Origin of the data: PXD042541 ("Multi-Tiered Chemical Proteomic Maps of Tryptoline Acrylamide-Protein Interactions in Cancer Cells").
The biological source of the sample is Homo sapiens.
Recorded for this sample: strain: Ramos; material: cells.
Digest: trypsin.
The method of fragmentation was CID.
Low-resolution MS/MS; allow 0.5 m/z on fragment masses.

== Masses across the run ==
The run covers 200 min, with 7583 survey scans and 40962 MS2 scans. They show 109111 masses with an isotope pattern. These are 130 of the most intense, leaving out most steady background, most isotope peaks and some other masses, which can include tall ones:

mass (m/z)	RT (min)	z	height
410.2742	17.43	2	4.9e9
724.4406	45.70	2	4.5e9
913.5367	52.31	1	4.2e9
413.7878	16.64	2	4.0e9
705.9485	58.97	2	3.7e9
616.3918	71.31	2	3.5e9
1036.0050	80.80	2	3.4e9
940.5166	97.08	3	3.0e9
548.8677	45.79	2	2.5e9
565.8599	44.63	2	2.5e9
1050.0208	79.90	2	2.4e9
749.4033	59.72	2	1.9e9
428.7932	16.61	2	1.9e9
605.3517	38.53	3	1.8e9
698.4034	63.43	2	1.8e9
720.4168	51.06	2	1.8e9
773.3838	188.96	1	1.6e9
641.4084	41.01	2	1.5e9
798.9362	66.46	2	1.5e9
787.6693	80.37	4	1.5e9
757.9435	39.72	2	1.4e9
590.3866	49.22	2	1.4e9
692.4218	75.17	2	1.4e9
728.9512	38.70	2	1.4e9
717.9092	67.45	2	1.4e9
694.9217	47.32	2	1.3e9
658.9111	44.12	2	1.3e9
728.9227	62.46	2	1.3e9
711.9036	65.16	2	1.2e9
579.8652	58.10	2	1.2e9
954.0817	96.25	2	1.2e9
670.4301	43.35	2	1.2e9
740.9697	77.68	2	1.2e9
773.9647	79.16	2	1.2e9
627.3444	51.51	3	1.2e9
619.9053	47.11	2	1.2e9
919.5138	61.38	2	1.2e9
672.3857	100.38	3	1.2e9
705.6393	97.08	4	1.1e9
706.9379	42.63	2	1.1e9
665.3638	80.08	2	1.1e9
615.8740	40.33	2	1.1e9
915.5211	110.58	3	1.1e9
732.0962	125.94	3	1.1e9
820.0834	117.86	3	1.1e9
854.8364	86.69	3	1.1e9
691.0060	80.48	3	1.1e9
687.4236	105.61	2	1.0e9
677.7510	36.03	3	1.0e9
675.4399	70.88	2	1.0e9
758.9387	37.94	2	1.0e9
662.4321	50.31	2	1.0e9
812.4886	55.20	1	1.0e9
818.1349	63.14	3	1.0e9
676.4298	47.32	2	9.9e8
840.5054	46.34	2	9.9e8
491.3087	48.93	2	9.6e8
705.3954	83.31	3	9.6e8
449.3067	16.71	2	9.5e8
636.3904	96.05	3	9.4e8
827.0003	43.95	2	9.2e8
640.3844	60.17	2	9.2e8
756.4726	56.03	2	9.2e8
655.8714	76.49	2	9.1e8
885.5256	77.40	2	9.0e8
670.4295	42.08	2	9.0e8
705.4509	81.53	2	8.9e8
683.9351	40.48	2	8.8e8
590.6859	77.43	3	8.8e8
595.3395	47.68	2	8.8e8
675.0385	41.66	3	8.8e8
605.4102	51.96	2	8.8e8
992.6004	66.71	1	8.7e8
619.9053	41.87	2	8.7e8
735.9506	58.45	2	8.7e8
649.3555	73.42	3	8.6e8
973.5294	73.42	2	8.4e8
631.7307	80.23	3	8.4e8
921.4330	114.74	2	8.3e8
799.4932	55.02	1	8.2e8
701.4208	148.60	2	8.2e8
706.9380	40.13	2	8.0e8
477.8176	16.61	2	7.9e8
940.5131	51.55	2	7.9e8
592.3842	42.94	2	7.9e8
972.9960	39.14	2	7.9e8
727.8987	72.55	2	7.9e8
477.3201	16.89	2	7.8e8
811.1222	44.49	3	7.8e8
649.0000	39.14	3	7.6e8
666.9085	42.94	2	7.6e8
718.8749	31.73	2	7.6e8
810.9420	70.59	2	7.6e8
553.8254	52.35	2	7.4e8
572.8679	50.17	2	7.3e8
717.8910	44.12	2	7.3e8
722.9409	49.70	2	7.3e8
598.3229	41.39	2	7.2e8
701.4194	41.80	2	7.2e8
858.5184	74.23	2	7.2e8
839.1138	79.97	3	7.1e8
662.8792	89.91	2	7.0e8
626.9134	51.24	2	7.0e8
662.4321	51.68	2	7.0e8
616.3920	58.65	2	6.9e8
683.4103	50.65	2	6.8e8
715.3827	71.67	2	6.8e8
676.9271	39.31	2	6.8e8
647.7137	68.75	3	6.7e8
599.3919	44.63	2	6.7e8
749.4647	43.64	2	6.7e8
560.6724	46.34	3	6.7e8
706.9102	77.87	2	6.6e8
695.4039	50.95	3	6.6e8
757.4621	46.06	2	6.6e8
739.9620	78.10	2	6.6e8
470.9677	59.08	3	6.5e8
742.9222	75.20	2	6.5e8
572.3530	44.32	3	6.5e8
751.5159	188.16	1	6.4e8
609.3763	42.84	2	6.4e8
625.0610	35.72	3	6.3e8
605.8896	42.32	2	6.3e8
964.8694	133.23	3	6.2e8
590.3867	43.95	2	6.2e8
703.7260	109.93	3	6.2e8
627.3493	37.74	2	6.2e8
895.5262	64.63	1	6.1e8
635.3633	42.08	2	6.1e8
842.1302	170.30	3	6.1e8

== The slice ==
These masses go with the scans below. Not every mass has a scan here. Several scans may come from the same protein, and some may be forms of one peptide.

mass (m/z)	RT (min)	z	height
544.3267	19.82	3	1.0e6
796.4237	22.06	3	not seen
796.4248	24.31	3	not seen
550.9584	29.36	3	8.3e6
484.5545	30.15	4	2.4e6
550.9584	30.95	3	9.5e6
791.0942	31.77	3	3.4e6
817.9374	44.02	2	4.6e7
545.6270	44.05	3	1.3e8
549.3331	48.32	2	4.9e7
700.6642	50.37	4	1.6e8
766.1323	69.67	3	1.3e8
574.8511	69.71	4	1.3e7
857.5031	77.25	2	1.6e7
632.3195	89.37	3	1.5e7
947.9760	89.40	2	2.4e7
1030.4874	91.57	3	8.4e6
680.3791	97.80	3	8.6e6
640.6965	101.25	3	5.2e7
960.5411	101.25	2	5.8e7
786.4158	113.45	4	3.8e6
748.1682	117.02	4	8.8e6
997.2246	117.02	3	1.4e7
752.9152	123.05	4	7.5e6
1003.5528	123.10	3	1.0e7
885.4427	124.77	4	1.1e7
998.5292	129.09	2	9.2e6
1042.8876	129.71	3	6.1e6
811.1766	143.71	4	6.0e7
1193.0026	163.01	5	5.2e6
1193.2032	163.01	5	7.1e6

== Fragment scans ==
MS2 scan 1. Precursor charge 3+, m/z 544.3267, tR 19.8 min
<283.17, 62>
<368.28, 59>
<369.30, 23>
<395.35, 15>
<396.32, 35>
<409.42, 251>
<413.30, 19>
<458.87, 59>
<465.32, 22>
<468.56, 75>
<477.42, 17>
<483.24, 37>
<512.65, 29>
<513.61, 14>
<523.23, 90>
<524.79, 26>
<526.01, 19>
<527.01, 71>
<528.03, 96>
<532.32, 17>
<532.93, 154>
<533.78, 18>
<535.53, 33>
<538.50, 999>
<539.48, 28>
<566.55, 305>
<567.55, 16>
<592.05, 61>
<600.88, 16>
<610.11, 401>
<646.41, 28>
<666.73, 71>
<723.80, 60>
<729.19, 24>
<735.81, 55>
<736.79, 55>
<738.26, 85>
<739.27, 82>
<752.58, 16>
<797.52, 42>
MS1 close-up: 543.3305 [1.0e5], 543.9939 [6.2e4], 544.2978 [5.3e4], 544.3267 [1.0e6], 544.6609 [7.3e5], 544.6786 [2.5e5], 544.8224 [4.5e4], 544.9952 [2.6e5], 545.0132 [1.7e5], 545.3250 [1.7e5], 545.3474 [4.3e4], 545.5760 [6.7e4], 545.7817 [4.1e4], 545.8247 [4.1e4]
Identified fragments:
b3-NH3: 283.17
y4²⁺: 409.42
y5²⁺: 458.87
b5-NH3: 483.24
y6²⁺: 523.23
p-H2O³⁺: 538.50
y7²⁺: 566.55
y8²⁺: 610.11
b11²⁺: 729.19
First choice: QGNLSSQVPLK(tmtpro)R
ID confidence: secure

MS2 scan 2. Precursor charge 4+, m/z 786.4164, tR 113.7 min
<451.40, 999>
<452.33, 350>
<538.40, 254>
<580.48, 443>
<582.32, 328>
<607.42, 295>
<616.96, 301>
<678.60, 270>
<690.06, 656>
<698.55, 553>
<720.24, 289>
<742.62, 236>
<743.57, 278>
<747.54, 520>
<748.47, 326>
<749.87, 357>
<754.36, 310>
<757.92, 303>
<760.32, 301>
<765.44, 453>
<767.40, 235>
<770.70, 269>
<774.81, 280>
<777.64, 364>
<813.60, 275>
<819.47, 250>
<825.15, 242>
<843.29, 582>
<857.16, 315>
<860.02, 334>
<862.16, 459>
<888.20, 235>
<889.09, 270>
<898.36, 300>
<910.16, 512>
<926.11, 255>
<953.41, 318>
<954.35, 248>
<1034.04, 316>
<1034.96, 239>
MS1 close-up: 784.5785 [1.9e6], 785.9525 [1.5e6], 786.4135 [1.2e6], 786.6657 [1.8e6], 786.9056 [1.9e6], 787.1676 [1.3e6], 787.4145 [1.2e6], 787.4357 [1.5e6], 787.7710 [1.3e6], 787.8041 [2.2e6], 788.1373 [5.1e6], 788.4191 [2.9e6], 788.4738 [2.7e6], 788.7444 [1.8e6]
Identified fragments:
y1: 451.40
y1 M+1: 452.33
y2: 580.48
b9²⁺ or y8²⁺: 616.96
b10²⁺: 698.55
y12²⁺: 825.15
b13²⁺: 862.16
b17²⁺: 1034.04
First choice: IK(tmtpro)WGDAGAEYVVESTGVFTTM(ox)EK(tmtpro)
ID confidence: probable

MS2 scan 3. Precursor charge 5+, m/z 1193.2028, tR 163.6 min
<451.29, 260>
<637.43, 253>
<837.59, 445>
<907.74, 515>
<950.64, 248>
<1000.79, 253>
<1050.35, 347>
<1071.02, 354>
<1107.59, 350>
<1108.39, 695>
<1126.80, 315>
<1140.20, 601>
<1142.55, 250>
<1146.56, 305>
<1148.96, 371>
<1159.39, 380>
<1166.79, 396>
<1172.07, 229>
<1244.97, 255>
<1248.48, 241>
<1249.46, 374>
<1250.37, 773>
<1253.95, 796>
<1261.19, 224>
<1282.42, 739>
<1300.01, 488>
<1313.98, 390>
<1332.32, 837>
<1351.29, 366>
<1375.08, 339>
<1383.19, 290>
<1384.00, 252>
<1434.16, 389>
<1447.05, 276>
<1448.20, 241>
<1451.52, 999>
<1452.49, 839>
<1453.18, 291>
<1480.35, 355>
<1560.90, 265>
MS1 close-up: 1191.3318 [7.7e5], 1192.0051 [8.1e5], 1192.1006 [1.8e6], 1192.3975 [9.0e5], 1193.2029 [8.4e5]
Identified fragments:
y1: 451.29
y2: 637.43
y4: 837.59
b10²⁺: 907.74
y5: 950.64
b11²⁺: 1000.79
b12²⁺: 1050.35
b13²⁺: 1107.59
b16²⁺: 1249.46
b17²⁺: 1300.01
y29³⁺: 1383.19
First choice: (tmtpro)-QYDEALNK(tmtpro)QDWVDGEPTEAEK(tmtpro)DFWELASLDC(cam)YNHLAEWK(tmtpro) at M+2
ID confidence: uncertain
Also possible: (tmtpro)-QYDEALN(deam)K(tmtpro)QDWVDGEPTEAEK(tmtpro)DFWELASLDC(cam)YNHLAEWK(tmtpro) at M+1 - outside chance; (tmtpro)-QYDEALNK(tmtpro)QDWVDGEPTEAEK(tmtpro)DFWELASLDC(cam)YN(deam)HLAEWK(tmtpro) at M+1 - outside chance

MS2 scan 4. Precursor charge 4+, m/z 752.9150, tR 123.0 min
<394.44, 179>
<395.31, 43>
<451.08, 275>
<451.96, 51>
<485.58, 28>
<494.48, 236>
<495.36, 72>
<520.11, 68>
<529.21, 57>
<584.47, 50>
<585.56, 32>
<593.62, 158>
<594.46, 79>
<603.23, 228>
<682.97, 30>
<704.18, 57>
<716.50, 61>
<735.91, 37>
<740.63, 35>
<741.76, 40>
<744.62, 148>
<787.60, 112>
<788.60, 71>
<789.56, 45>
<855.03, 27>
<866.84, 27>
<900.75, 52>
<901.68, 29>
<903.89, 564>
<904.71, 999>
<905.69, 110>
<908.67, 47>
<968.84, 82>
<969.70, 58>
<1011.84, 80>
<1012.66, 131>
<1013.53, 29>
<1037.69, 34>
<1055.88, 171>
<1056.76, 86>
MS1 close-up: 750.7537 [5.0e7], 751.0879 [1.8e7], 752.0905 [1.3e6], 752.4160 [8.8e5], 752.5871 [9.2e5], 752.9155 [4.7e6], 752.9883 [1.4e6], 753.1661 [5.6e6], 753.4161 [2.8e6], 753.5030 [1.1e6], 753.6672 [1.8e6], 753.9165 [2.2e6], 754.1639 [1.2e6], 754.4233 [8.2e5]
Identified fragments:
b5²⁺: 394.44
b6²⁺: 451.08
b7²⁺: 494.48
b3-H2O: 584.47
y9²⁺: 682.97
b4: 716.50
b5: 787.60
b5 M+1: 788.60
y12²⁺: 855.03
b6: 900.75
b6 M+1: 901.68
y13²⁺: 903.89
y5-H2O: 904.71
y5-H2O M+1: 905.69
y15²⁺: 1011.84
First choice: (tmtpro)-IIANALSSEPAC(cam)LAEIEEDK(tmtpro)AR
ID confidence: probable

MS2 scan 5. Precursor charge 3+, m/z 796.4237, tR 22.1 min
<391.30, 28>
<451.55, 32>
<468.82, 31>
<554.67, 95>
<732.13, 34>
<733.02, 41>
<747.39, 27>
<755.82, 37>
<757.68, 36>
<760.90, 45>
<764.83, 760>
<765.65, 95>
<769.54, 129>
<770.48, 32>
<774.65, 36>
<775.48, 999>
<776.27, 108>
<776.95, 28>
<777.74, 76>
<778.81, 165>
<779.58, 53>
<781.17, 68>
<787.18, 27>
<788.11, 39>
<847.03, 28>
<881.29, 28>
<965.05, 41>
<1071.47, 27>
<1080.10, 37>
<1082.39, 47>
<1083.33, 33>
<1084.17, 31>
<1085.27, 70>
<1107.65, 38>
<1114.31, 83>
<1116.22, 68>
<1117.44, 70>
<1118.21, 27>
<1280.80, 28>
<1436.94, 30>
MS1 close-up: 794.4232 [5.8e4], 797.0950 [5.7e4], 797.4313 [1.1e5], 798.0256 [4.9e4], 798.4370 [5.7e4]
Identified fragments:
y8²⁺ or b8²⁺: 554.67
y8: 1107.65
b10: 1280.80
First choice: (tmtpro)-AM(ox)ETLNGAGDTGGK(tmtpro)PSTR
ID confidence: uncertain

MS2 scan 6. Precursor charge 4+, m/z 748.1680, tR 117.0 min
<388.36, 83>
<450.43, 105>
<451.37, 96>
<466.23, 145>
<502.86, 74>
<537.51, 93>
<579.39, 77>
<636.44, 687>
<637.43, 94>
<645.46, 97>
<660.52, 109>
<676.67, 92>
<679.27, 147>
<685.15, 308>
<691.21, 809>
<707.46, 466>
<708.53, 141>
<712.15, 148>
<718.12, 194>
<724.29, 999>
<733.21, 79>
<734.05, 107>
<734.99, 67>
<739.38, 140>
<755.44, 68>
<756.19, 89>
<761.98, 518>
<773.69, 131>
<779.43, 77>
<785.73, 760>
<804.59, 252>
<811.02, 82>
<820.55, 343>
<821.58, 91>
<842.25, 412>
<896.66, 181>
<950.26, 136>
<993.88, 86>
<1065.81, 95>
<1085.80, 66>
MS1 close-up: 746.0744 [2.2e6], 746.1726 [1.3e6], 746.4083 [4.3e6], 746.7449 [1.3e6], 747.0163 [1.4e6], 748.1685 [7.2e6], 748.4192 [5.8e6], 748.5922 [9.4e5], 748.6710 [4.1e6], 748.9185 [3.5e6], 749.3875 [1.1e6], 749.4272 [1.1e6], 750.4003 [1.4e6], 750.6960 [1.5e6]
Identified fragments:
y3: 466.23
b7²⁺: 502.86
y4: 579.39
y5: 636.44
y5 M+1: 637.43
b3: 660.52
y9²⁺: 676.67
y6: 707.46
y6 M+1: 708.53
b11²⁺: 712.15
b12²⁺: 755.44
b4: 773.69
b13-H2O²⁺: 811.02
y7: 820.55
y7 M+1: 821.58
y12²⁺: 842.25
y14²⁺: 950.26
y15²⁺: 993.88
y17²⁺: 1065.81
b15²⁺: 1085.80
First choice: (tmtpro)-ILELSGSSSEDSEK(tmtpro)VIAGLYQR
ID confidence: secure

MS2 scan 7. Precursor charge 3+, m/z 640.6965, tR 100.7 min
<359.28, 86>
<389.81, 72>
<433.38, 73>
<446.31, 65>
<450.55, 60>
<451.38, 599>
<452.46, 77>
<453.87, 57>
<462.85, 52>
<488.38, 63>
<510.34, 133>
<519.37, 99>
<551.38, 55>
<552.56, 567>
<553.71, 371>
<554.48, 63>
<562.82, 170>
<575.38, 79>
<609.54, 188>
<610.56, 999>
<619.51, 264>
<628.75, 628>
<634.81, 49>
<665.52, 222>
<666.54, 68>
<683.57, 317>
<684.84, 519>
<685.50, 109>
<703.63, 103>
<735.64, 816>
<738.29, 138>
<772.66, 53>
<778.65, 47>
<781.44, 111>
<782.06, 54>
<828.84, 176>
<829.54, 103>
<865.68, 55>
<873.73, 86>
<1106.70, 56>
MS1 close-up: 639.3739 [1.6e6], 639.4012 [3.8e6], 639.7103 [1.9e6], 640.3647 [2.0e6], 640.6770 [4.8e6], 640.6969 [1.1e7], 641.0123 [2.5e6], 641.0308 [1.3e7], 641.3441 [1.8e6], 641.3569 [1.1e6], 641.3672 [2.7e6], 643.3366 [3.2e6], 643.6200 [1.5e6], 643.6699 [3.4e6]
Identified fragments:
y1: 451.38
y1 M+1: 452.46
b5-H2O²⁺: 453.87
b5²⁺: 462.85
b6-H2O²⁺: 510.34
b6²⁺: 519.37
y2: 552.56
b7²⁺: 562.82
b8-H2O²⁺: 610.56
b8²⁺: 619.51
y3-H2O: 665.52
y3: 683.57
b9²⁺: 684.84
b10²⁺: 735.64
y4-H2O: 778.65
y5-H2O: 865.68
b7-H2O: 1106.70
First choice: (tmtpro)-YPEETLSLMTK(tmtpro)
ID confidence: probable

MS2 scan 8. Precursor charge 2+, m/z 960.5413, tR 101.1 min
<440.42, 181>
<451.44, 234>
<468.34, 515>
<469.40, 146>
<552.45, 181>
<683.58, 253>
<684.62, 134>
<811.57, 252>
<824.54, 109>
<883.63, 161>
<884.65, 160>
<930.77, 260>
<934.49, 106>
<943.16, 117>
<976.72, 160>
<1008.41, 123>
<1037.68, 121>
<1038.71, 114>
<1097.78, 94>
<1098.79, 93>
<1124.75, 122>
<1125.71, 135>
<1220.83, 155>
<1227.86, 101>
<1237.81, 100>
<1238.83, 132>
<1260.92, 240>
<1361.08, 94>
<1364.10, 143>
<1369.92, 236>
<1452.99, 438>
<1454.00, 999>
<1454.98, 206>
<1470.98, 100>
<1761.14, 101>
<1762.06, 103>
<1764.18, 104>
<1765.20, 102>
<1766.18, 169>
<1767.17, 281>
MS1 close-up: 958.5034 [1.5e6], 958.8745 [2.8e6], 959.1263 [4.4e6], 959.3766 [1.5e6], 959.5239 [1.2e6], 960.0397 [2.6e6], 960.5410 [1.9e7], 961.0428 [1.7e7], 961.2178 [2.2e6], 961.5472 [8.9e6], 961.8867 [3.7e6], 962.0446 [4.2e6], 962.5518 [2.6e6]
Same neutral mass as scan 7, at another charge and at about the same time. Recurring here: that scan's y1, y2 and y3.
Identified fragments:
a1: 440.42
y1: 451.44
b1: 468.34
b1 M+1: 469.40
y2: 552.45
y3: 683.58
y3 M+1: 684.62
y5: 883.63
b6: 1037.68
y7: 1097.78
b7: 1124.75
b8: 1237.81
y10: 1452.99
First choice: (tmtpro)-YPEETLSLMTK(tmtpro)
ID confidence: secure

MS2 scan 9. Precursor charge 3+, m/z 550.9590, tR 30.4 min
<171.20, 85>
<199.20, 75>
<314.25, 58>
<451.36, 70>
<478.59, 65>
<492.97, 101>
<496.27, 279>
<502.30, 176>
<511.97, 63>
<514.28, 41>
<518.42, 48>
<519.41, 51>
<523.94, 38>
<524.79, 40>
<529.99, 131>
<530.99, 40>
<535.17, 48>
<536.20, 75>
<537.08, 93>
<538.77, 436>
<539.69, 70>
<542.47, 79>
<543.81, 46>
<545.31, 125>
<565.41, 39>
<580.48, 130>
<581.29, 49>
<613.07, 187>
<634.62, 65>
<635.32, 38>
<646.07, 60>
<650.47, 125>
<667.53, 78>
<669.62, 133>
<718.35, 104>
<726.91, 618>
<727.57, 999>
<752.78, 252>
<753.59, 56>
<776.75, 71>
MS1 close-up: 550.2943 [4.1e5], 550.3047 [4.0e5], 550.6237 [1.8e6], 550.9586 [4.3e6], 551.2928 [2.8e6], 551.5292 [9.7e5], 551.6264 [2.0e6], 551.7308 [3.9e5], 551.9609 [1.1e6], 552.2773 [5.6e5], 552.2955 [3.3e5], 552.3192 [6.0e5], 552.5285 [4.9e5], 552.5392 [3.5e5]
Identified fragments:
a2: 171.20
b2: 199.20
b3: 314.25
b9²⁺: 492.97
b11³⁺: 502.30
y6²⁺: 511.97
y7-H2O²⁺ or y7-NH3²⁺: 538.77
p-H2O³⁺: 545.31
y2: 580.48
y2 M+1: 581.29
y8²⁺: 613.07
y3-NH3: 650.47
y3: 667.53
y9²⁺: 669.62
y10²⁺: 726.91
b11²⁺: 752.78
y11²⁺: 776.75
First choice: VVDLMAHM(ox)ASK(tmtpro)E
ID confidence: favoured
Also possible: VVDLM(ox)AHMASK(tmtpro)E - outside chance

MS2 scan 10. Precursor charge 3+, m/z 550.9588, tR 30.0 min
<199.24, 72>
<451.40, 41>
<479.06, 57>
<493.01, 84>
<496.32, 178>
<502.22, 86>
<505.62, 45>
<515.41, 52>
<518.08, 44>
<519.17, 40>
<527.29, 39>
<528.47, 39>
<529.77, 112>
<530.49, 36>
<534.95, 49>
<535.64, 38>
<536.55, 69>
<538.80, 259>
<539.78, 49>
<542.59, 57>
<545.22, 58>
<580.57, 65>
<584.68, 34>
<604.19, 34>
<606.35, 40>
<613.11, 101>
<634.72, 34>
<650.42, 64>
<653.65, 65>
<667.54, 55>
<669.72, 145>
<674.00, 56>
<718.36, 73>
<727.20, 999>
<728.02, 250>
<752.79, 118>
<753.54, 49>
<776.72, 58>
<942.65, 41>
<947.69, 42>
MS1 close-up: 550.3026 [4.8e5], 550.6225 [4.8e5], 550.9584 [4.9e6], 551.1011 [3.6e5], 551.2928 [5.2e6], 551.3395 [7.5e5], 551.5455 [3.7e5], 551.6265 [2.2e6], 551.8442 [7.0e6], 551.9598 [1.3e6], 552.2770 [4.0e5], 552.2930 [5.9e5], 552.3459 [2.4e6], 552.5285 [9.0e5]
Identified fragments:
b2: 199.24
b9²⁺: 493.01
b11-H2O³⁺: 496.32
b11³⁺: 502.22
b10²⁺: 536.55
y2: 580.57
y8²⁺: 613.11
y3: 667.54
y9²⁺: 669.72
y10²⁺: 727.20
b11²⁺: 752.79
y11²⁺: 776.72
First choice: VVDLM(ox)AHMASK(tmtpro)E
ID confidence: favoured
Also possible: VVDLMAHM(ox)ASK(tmtpro)E - outside chance

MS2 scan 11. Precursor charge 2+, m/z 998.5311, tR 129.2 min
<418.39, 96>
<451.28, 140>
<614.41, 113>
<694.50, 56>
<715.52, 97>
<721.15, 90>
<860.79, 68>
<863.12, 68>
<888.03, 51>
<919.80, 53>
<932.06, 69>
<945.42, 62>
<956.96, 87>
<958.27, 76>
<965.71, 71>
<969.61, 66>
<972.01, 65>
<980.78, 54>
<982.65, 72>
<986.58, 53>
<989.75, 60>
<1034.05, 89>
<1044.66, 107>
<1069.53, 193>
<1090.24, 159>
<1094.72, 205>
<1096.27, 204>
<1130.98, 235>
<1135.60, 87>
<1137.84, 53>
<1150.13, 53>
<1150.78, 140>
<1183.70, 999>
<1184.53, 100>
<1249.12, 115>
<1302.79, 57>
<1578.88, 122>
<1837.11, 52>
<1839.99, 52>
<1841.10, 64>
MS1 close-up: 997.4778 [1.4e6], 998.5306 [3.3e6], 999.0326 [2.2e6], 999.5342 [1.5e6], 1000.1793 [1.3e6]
Identified fragments:
b1: 418.39
b3: 694.50
p-H2O²⁺: 989.75
y9: 1044.66
b7: 1137.84
y11: 1302.79
y13: 1578.88
First choice: (tmtpro)-LFEEENATNWIGLR
ID confidence: probable

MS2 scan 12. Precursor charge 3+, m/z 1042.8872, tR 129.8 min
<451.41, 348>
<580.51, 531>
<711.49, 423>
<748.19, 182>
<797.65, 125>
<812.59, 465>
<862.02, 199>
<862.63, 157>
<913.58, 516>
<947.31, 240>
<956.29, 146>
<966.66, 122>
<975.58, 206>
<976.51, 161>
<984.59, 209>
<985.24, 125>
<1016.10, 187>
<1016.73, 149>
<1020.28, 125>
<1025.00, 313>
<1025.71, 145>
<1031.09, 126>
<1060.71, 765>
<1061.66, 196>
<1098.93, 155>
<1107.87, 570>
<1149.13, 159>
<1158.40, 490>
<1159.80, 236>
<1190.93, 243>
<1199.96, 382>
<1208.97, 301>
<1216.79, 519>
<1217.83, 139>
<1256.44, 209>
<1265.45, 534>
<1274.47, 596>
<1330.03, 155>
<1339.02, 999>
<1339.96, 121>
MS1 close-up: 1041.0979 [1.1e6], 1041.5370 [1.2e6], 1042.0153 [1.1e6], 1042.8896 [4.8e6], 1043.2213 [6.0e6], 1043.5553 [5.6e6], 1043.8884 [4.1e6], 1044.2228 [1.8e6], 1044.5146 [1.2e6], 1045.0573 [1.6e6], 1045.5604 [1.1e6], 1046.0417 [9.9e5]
Relative to scan 2, the neutral mass is about 16.00 Da lighter. The peaks in common include scan 2's b13²⁺, y1 and y2.
Identified fragments:
y1: 451.41
y2: 580.51
y3: 711.49
b11²⁺: 748.19
b12²⁺: 797.65
y4: 812.59
b13²⁺: 862.02
y5: 913.58
b15-H2O²⁺: 947.31
b15²⁺: 956.29
b6 or b16-H2O²⁺: 975.58
b16²⁺: 984.59
y6: 1060.71
y6 M+1: 1061.66
b18-H2O²⁺: 1098.93
b18²⁺: 1107.87
b19-H2O²⁺: 1149.13
b19²⁺: 1158.40
y7: 1159.80
b20-H2O²⁺: 1199.96
b20²⁺: 1208.97
y8: 1216.79
y8 M+1: 1217.83
b21-H2O²⁺: 1265.45
b21²⁺: 1274.47
b22-H2O²⁺: 1330.03
b22²⁺: 1339.02
First choice: IK(tmtpro)WGDAGAEYVVESTGVFTTMEK(tmtpro)
ID confidence: secure

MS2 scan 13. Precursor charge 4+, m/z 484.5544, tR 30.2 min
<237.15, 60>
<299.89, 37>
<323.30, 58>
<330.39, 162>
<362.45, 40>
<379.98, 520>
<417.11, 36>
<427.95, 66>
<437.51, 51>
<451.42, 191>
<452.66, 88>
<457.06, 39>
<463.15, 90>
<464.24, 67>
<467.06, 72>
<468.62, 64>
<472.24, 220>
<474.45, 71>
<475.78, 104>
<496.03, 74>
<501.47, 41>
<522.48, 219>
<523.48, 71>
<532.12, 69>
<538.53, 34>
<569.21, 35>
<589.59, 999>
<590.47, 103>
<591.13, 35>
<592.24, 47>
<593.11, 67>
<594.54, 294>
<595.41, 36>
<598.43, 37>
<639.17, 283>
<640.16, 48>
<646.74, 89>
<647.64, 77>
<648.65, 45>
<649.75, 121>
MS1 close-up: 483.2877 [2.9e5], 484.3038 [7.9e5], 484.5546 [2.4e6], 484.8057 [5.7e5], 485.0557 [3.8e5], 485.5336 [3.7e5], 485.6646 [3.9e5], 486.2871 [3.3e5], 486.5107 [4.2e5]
Identified fragments:
y3²⁺ or y6³⁺: 330.39
y4²⁺: 379.98
y5²⁺: 437.51
y1: 451.42
b7³⁺: 472.24
y2: 522.48
y2 M+1: 523.48
b5²⁺: 589.59
b6²⁺: 639.17
First choice: (tmtpro)-LPK(tmtpro)DDVHAK(tmtpro)
ID confidence: secure

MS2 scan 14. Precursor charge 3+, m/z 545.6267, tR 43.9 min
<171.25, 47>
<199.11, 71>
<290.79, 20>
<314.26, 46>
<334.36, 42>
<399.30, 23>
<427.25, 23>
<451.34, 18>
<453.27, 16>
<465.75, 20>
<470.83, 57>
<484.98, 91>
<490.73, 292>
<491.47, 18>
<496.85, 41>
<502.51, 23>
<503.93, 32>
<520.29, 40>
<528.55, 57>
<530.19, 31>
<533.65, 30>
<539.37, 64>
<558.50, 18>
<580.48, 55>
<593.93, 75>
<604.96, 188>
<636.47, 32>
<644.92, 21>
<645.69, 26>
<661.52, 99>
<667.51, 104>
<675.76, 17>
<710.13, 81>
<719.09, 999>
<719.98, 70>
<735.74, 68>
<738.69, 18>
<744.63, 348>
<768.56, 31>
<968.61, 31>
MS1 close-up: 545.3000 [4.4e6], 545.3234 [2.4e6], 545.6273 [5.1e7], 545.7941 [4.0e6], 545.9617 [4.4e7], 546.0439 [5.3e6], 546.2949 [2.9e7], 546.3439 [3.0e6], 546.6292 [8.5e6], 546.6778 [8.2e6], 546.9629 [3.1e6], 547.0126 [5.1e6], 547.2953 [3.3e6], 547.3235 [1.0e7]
Identified fragments:
a2: 171.25
b2: 199.11
b3: 314.26
y3²⁺: 334.36
b4: 427.25
b9²⁺: 484.98
b11-H2O³⁺: 490.73
y6²⁺: 503.93
b10²⁺: 528.55
y7²⁺: 539.37
y2: 580.48
y8²⁺: 604.96
y9²⁺: 661.52
y3: 667.51
y10-H2O²⁺: 710.13
y10²⁺: 719.09
b11²⁺: 744.63
y11²⁺: 768.56
b9: 968.61
First choice: VVDLMAHMASK(tmtpro)E
ID confidence: secure

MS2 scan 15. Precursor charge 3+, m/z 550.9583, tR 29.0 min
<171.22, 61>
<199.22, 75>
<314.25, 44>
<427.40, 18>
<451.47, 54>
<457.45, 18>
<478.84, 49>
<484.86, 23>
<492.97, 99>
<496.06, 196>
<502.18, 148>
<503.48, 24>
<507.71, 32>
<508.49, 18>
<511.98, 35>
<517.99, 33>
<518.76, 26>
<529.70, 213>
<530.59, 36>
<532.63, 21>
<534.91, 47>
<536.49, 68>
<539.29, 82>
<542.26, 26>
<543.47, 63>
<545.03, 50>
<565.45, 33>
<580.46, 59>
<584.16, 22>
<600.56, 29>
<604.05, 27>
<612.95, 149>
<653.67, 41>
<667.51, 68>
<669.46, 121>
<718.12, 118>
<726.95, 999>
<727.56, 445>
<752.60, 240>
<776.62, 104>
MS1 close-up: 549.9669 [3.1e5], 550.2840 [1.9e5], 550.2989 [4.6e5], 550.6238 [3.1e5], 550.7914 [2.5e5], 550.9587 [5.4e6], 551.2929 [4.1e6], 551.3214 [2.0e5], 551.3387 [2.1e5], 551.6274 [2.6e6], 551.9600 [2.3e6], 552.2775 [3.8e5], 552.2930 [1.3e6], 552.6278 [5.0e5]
Relative to scan 14, this peptide measures about 15.99 Da heavier. The peaks in common include that scan's b2, b3, b4, y2, y3 and y7²⁺. Moved by the same mass, divided by the ion's charge: that scan's b9²⁺ to 492.97, b10²⁺ to 536.49, b11²⁺ to 752.60, y8²⁺ to 612.95, y9²⁺ to 669.46.
Identified fragments:
a2: 171.22
b2: 199.22
b3: 314.25
b4: 427.40
b9²⁺: 492.97
b11³⁺: 502.18
b10²⁺: 536.49
y7²⁺: 539.29
y2: 580.46
y8²⁺: 612.95
y3: 667.51
y9²⁺: 669.46
y10-H2O²⁺: 718.12
y10²⁺: 726.95
b11²⁺: 752.60
y11²⁺: 776.62
First choice: VVDLM(ox)AHMASK(tmtpro)E
ID confidence: favoured
Also possible: VVDLMAHM(ox)ASK(tmtpro)E - outside chance

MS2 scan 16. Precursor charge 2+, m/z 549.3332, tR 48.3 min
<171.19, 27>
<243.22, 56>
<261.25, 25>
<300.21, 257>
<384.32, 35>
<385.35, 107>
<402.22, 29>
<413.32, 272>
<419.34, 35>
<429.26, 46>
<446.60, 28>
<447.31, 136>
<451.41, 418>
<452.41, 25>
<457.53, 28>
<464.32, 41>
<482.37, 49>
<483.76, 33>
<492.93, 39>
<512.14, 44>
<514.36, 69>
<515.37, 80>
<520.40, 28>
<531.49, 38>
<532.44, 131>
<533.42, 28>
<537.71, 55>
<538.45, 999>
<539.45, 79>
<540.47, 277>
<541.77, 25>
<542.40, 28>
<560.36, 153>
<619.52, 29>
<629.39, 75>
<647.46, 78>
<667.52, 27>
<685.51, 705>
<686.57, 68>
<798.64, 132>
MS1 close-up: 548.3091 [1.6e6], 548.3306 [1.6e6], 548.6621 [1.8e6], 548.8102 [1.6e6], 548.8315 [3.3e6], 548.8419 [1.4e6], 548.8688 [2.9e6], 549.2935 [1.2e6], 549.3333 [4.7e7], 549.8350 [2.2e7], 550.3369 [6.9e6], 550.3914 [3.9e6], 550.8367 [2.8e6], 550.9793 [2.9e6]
Identified fragments:
b2: 171.19
b3: 300.21
a4: 385.35
b4: 413.32
y1: 451.41
y1 M+1: 452.41
y5²⁺: 464.32
y6²⁺: 492.93
y2-H2O: 520.40
a5: 532.44
y2: 538.45
y2 M+1: 539.45
p-H2O²⁺: 540.47
b5-H2O: 542.40
b5: 560.36
b6-H2O: 629.39
b6: 647.46
y3-H2O: 667.52
y3: 685.51
y3 M+1: 686.57
y4: 798.64
First choice: IGELFSK(tmtpro)
ID confidence: secure

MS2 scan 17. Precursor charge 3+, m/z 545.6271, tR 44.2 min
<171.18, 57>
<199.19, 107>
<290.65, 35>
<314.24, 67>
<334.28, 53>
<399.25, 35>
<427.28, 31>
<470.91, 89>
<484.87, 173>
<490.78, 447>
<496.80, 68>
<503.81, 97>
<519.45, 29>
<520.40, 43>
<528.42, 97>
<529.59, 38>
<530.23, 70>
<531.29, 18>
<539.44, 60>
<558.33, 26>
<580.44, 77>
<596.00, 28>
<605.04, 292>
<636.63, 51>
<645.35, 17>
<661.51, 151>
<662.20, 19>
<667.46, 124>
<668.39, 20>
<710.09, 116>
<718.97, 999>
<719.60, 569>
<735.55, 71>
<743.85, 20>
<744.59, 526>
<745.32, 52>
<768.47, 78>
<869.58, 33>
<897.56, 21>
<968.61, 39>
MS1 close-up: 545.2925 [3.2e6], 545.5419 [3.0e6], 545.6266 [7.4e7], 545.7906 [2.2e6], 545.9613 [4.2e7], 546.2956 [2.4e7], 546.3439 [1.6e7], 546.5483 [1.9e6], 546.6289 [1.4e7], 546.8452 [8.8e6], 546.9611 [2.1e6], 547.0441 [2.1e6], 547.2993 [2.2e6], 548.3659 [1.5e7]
The same precursor as scan 14 and at about the same time. Recurring here: that scan's y3, y3²⁺, y6²⁺, y7²⁺, y8²⁺, y9²⁺, y10²⁺ and y11²⁺.
Identified fragments:
a2: 171.18
b2: 199.19
y2²⁺: 290.65
b3: 314.24
y3²⁺: 334.28
b4: 427.28
b9²⁺: 484.87
y6²⁺: 503.81
b10-H2O²⁺: 519.45
b10²⁺: 528.42
y7²⁺: 539.44
b5: 558.33
y2: 580.44
y8-H2O²⁺: 596.00
y8²⁺: 605.04
y9²⁺: 661.51
y3: 667.46
y3 M+1: 668.39
y10-H2O²⁺: 710.09
y10²⁺: 718.97
b11-H2O²⁺: 735.55
b11²⁺: 744.59
y11²⁺: 768.47
y5: 869.58
b8: 897.56
b9: 968.61
First choice: VVDLMAHMASK(tmtpro)E
ID confidence: secure

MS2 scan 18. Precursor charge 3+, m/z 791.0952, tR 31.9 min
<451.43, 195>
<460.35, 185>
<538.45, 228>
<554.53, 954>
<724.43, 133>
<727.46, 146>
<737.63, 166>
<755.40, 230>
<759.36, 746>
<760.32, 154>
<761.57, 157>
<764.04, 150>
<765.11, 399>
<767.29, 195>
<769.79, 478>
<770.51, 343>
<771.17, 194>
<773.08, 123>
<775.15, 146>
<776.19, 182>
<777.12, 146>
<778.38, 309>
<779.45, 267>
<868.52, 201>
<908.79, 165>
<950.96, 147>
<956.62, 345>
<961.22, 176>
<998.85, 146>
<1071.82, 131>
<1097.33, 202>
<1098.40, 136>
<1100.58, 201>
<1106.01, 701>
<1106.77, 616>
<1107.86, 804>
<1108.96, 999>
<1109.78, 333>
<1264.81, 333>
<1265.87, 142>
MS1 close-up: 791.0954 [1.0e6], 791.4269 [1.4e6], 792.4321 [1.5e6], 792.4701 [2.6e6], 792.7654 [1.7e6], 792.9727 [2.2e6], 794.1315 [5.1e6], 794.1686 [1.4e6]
Identified fragments:
y4: 460.35
y8²⁺: 554.53
b4: 737.63
y13²⁺: 761.57
y15²⁺: 868.52
b14²⁺: 956.62
y17²⁺: 998.85
y8: 1107.86
b10: 1264.81
b10 M+1: 1265.87
First choice: (tmtpro)-AMETLNGAGDTGGK(tmtpro)PSTR
ID confidence: probable

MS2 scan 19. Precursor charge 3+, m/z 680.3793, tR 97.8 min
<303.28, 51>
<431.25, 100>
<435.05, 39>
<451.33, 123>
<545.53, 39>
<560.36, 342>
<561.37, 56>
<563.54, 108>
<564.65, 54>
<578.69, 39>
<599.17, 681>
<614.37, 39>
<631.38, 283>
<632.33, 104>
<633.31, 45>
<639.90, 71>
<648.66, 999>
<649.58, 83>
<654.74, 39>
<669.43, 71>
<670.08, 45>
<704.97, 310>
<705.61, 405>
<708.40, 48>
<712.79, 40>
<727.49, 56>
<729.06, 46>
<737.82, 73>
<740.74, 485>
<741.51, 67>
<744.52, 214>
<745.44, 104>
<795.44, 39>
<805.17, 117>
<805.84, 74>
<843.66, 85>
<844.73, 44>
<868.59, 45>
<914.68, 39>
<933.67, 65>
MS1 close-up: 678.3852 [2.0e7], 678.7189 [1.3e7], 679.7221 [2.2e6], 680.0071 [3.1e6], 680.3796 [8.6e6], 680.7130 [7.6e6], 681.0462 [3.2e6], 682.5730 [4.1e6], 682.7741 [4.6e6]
Identified fragments:
y2: 303.28
y3: 431.25
y4: 560.36
y4 M+1: 561.37
b7²⁺: 563.54
b8²⁺: 599.17
y5-NH3: 614.37
y5: 631.38
y5 M+1: 632.33
b9²⁺: 648.66
b10²⁺: 704.97
b11²⁺: 740.74
y6: 744.52
y6 M+1: 745.44
b12²⁺: 805.17
y7: 843.66
y7 M+1: 844.73
b5: 868.59
y8: 914.68
First choice: (tmtpro)-SYLSLQEAVLAEQQR
ID confidence: secure

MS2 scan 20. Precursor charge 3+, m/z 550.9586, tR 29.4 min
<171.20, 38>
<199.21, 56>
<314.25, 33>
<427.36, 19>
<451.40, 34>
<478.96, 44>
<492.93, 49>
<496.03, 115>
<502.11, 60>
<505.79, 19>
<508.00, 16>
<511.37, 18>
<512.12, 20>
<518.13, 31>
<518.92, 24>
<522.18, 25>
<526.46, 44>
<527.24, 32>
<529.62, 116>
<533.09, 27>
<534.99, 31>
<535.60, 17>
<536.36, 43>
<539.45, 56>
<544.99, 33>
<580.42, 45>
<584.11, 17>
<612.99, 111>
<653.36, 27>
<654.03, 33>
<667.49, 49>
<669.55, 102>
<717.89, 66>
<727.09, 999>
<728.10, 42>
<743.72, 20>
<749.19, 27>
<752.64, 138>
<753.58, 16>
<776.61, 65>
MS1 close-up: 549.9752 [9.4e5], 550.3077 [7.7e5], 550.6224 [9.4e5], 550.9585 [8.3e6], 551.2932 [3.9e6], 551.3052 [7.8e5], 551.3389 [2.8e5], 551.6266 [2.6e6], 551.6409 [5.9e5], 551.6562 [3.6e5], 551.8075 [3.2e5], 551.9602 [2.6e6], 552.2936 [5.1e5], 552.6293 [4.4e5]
Relative to scan 17, the neutral mass is about 15.99 Da heavier. Shared peaks include scan 17's b2, b3, b4, y2 and y3. Shifted by that mass, divided by the ion's charge: scan 17's b9²⁺ to 492.93, b10²⁺ to 536.36, b11²⁺ to 752.64, y8²⁺ to 612.99, y9²⁺ to 669.55.
Identified fragments:
a2: 171.20
b2: 199.21
b3: 314.25
b4: 427.36
b9²⁺: 492.93
b11-H2O³⁺: 496.03
b10²⁺: 536.36
y2: 580.42
y8²⁺: 612.99
y3: 667.49
y9²⁺: 669.55
y10²⁺: 727.09
b11²⁺: 752.64
y11²⁺: 776.61
First choice: VVDLMAHM(ox)ASK(tmtpro)E
ID confidence: uncertain
Also possible: VVDLM(ox)AHMASK(tmtpro)E - uncertain

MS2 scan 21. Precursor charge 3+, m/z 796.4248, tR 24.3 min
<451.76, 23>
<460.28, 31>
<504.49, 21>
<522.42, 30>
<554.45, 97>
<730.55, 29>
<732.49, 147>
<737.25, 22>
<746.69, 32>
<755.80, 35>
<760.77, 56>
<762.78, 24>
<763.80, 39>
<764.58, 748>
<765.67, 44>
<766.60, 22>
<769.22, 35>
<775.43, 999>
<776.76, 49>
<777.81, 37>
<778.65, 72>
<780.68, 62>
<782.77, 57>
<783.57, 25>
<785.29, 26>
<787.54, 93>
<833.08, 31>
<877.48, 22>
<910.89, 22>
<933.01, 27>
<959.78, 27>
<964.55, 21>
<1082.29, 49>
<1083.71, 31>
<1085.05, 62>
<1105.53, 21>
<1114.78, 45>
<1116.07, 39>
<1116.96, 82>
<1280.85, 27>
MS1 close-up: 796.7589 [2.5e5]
Compared with scan 18, the neutral mass is about 15.99 Da heavier. The peaks in common include scan 18's y4 and y8²⁺. Moved by the same mass, divided by the ion's charge: scan 18's b14²⁺ to 964.55.
Identified fragments:
y4: 460.28
y8²⁺: 554.45
y16²⁺: 933.01
b14²⁺: 964.55
First choice: (tmtpro)-AM(ox)ETLNGAGDTGGK(tmtpro)PSTR
ID confidence: uncertain

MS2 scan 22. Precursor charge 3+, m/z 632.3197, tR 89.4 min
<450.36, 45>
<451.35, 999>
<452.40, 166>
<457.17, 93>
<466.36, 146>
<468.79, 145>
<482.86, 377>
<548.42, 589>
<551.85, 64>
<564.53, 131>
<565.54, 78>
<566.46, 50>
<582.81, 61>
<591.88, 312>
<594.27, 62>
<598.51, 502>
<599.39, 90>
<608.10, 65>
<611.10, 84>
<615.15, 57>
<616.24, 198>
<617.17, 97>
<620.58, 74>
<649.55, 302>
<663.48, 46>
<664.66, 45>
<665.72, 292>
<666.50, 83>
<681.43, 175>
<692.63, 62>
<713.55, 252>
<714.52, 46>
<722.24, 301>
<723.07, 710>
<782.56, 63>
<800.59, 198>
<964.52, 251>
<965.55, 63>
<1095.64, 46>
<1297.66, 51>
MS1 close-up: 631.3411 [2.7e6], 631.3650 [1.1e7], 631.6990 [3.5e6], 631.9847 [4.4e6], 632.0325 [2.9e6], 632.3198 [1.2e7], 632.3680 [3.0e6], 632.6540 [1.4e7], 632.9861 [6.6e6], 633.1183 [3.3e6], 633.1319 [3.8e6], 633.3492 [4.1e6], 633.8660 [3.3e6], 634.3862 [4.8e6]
Identified fragments:
y1: 451.35
y1 M+1: 452.40
y5²⁺: 466.36
b5²⁺: 482.86
b6²⁺: 548.42
b7-H2O²⁺: 582.81
b7²⁺: 591.88
b2: 594.27
y2: 598.51
y2 M+1: 599.39
y7²⁺: 608.10
b8²⁺: 649.55
b3-H2O: 663.48
b3: 681.43
y3: 713.55
y3 M+1: 714.52
b9²⁺: 723.07
y4-H2O: 782.56
y4: 800.59
b5: 964.52
b5 M+1: 965.55
b6: 1095.64
b8: 1297.66
First choice: (tmtpro)-EC(cam)SPWMSDFK(tmtpro)
ID confidence: secure

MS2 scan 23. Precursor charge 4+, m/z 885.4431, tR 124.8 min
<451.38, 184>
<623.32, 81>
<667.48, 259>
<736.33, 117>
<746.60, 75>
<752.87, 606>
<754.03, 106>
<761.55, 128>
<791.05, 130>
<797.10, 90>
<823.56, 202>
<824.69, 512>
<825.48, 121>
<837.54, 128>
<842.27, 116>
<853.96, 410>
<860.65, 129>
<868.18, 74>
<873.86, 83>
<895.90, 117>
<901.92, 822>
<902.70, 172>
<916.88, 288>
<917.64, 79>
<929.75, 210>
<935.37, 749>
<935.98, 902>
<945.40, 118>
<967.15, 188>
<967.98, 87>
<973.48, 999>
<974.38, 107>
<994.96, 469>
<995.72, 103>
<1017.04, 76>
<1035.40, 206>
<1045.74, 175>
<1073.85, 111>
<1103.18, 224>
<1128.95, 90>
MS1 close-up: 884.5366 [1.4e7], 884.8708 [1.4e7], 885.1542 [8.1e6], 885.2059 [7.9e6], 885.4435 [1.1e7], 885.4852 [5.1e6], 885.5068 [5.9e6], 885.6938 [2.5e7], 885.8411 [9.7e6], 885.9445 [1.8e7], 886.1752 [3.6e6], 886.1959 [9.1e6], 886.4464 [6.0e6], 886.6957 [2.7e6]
Identified fragments:
y1: 451.38
b5: 623.32
b6: 736.33
y18-H2O³⁺: 746.60
y19³⁺: 791.05
y20³⁺: 824.69
b7: 837.54
y23³⁺: 901.92
y24³⁺: 935.37
y15²⁺: 973.48
First choice: SSFDWLTGSSTDPLVDHTSPSSDSLLFAHK(tmtpro)
ID confidence: probable

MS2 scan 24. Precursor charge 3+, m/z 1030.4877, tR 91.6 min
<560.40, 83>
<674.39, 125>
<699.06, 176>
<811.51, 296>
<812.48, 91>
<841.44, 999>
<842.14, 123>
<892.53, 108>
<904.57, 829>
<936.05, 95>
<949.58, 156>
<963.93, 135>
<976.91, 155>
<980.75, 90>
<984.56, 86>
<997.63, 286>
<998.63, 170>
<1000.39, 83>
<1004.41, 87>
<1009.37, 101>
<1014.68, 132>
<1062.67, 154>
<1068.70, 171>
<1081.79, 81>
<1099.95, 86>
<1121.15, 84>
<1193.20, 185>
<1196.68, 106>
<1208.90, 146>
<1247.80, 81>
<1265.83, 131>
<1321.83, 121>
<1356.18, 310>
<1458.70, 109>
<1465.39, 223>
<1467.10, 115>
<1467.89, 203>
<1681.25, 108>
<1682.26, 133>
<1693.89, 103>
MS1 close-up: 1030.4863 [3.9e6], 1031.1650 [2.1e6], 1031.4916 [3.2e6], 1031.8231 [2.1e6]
Identified fragments:
y5: 560.40
y6: 674.39
y12²⁺: 699.06
y7: 811.51
y7 M+1: 812.48
b5: 892.53
b6: 949.58
y8: 997.63
y8 M+1: 998.63
y17²⁺: 1014.68
b7: 1062.67
y9: 1068.70
y19²⁺: 1099.95
y10: 1196.68
b18²⁺: 1208.90
b19²⁺: 1265.83
b9: 1321.83
b12: 1693.89
First choice: (tmtpro)-GPC(cam)SWGLC(cam)VQEDSLQAWHNGEAQR
ID confidence: probable

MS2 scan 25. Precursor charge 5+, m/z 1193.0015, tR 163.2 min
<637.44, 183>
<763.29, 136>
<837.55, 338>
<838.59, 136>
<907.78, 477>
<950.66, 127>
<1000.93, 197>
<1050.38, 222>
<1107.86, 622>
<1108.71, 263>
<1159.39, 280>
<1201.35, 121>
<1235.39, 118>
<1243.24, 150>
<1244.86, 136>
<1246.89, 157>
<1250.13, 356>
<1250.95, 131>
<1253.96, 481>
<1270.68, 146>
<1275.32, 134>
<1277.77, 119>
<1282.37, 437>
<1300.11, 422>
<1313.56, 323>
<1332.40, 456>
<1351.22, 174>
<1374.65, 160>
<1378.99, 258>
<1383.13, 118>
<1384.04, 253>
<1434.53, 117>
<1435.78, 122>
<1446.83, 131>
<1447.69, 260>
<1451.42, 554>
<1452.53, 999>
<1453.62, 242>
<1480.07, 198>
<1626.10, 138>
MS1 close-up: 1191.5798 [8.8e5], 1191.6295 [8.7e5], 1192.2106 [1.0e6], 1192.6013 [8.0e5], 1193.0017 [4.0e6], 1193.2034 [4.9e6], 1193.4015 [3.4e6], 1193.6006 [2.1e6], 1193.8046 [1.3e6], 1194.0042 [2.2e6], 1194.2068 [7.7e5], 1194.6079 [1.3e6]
Identified fragments:
y2: 637.44
y4: 837.55
y4 M+1: 838.59
b10²⁺: 907.78
y5: 950.66
b11²⁺: 1000.93
b13²⁺: 1107.86
b22³⁺: 1159.39
b15²⁺: 1201.35
b24³⁺: 1270.68
b17²⁺: 1300.11
b25³⁺: 1313.56
b26³⁺: 1351.22
y29³⁺: 1383.13
b30³⁺: 1480.07
First choice: (tmtpro)-QYDEALN(deam)K(tmtpro)QDWVDGEPTEAEK(tmtpro)DFWELASLDC(cam)YNHLAEWK(tmtpro)
ID confidence: uncertain
Also possible: (tmtpro)-QYDEALNK(tmtpro)Q(deam)DWVDGEPTEAEK(tmtpro)DFWELASLDC(cam)YNHLAEWK(tmtpro) - outside chance; (tmtpro)-QYDEALNK(tmtpro)QDWVDGEPTEAEK(tmtpro)DFWELASLDC(cam)YN(deam)HLAEWK(tmtpro) - outside chance; (tmtpro)-Q(deam)YDEALNK(tmtpro)QDWVDGEPTEAEK(tmtpro)DFWELASLDC(cam)YNHLAEWK(tmtpro) - outside chance

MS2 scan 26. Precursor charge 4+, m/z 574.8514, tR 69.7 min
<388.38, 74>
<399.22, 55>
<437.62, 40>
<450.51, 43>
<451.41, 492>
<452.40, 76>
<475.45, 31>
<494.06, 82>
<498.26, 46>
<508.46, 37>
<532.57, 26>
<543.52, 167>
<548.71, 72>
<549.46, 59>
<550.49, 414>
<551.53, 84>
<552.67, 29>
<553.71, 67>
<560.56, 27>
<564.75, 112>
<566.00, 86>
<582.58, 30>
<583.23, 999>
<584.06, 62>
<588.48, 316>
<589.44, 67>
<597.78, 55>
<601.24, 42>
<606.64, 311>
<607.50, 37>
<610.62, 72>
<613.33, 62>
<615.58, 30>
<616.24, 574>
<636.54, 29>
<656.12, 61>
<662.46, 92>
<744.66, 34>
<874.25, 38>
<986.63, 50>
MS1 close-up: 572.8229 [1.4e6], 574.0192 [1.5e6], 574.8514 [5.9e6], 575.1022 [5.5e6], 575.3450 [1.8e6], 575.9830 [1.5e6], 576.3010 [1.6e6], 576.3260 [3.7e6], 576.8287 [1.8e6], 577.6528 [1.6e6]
Identified fragments:
y1: 451.41
y1 M+1: 452.40
b2: 475.45
b7²⁺: 494.06
b8²⁺: 543.52
y2: 550.49
y2 M+1: 551.53
a3: 560.56
y10-H2O³⁺ or y10-NH3³⁺: 564.75
b3: 588.48
b3 M+1: 589.44
y5²⁺: 606.64
y6²⁺: 656.12
b11²⁺: 874.25
b7: 986.63
First choice: (tmtpro)-LGLPGDEVDNK(tmtpro)VK(tmtpro)
ID confidence: secure

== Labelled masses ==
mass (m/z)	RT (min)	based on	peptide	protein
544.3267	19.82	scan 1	QGNLSSQVPLK(tmtpro)R	PRKDC
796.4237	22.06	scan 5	(tmtpro)-AM(ox)ETLNGAGDTGGK(tmtpro)PSTR (uncertain)	LRRK1, if the peptide is right
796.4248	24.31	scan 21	(tmtpro)-AM(ox)ETLNGAGDTGGK(tmtpro)PSTR (uncertain)	LRRK1, if the peptide is right
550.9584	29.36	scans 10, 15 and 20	VVDLM(ox)AHMASK(tmtpro)E (site uncertain)	GAPDH
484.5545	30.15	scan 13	(tmtpro)-LPK(tmtpro)DDVHAK(tmtpro)	PRKDC
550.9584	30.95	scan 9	VVDLMAHM(ox)ASK(tmtpro)E (site uncertain)	GAPDH
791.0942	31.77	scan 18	(tmtpro)-AMETLNGAGDTGGK(tmtpro)PSTR	LRRK1
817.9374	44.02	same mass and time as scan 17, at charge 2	VVDLMAHMASK(tmtpro)E	GAPDH
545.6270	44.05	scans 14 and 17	VVDLMAHMASK(tmtpro)E	GAPDH
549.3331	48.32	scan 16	IGELFSK(tmtpro)	PRKDC
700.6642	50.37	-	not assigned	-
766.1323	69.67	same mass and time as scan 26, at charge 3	(tmtpro)-LGLPGDEVDNK(tmtpro)VK(tmtpro)	PRKDC
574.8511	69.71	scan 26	(tmtpro)-LGLPGDEVDNK(tmtpro)VK(tmtpro)	PRKDC
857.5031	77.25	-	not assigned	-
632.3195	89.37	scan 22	(tmtpro)-EC(cam)SPWMSDFK(tmtpro)	PRKDC
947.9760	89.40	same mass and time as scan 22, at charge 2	(tmtpro)-EC(cam)SPWMSDFK(tmtpro)	PRKDC
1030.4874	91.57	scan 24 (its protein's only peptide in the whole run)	(tmtpro)-GPC(cam)SWGLC(cam)VQEDSLQAWHNGEAQR	TRIM65 (rests on one peptide)
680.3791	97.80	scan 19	(tmtpro)-SYLSLQEAVLAEQQR	LRRK1
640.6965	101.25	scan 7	(tmtpro)-YPEETLSLMTK(tmtpro)	PRKDC
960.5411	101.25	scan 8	(tmtpro)-YPEETLSLMTK(tmtpro)	PRKDC
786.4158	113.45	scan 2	IK(tmtpro)WGDAGAEYVVESTGVFTTM(ox)EK(tmtpro)	GAPDH
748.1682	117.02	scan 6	(tmtpro)-ILELSGSSSEDSEK(tmtpro)VIAGLYQR	PRKDC
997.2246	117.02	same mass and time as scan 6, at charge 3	(tmtpro)-ILELSGSSSEDSEK(tmtpro)VIAGLYQR	PRKDC
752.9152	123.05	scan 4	(tmtpro)-IIANALSSEPAC(cam)LAEIEEDK(tmtpro)AR	PRKDC
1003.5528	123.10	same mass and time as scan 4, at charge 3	(tmtpro)-IIANALSSEPAC(cam)LAEIEEDK(tmtpro)AR	PRKDC
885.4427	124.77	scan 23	SSFDWLTGSSTDPLVDHTSPSSDSLLFAHK(tmtpro)	PRKDC
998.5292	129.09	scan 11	(tmtpro)-LFEEENATNWIGLR	LRRK1
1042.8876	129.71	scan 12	IK(tmtpro)WGDAGAEYVVESTGVFTTMEK(tmtpro)	GAPDH
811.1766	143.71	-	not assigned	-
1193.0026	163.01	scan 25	(tmtpro)-QYDEALN(deam)K(tmtpro)QDWVDGEPTEAEK(tmtpro)DFWELASLDC(cam)YNHLAEWK(tmtpro) (only a guess)	PRKDC, if the peptide is right
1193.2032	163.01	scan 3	(tmtpro)-QYDEALNK(tmtpro)QDWVDGEPTEAEK(tmtpro)DFWELASLDC(cam)YNHLAEWK(tmtpro) at M+2 (uncertain)	PRKDC

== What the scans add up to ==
- Scans 1, 3, 4, 6, 7, 8, 13, 16, 22, 23 and 26: 10 peptides of DNA-dependent protein kinase catalytic subunit (PRKDC, P78527). These scans cover residues 149-155, 1884-1892, 2654-2683, 2705-2717, 2971-3009, 3148-3159, 3336-3357, 3359-3380, 3475-3485 and 3682-3691 of its 4128 residues. Scan 25 may belong here too.
- Scans 2, 9, 10, 12, 14, 15, 17 and 20: 2 peptides of Glyceraldehyde-3-phosphate dehydrogenase (GAPDH, P04406). These scans cover residues 85-107 and 324-335 of its 335 residues.
- Scans 11, 18 and 19: 3 peptides of Leucine-rich repeat serine/threonine-protein kinase 1 (LRRK1, Q38SD2). These scans cover residues 27-44, 367-380 and 846-860 of its 2015 residues. Scans 5 and 21 may belong here too.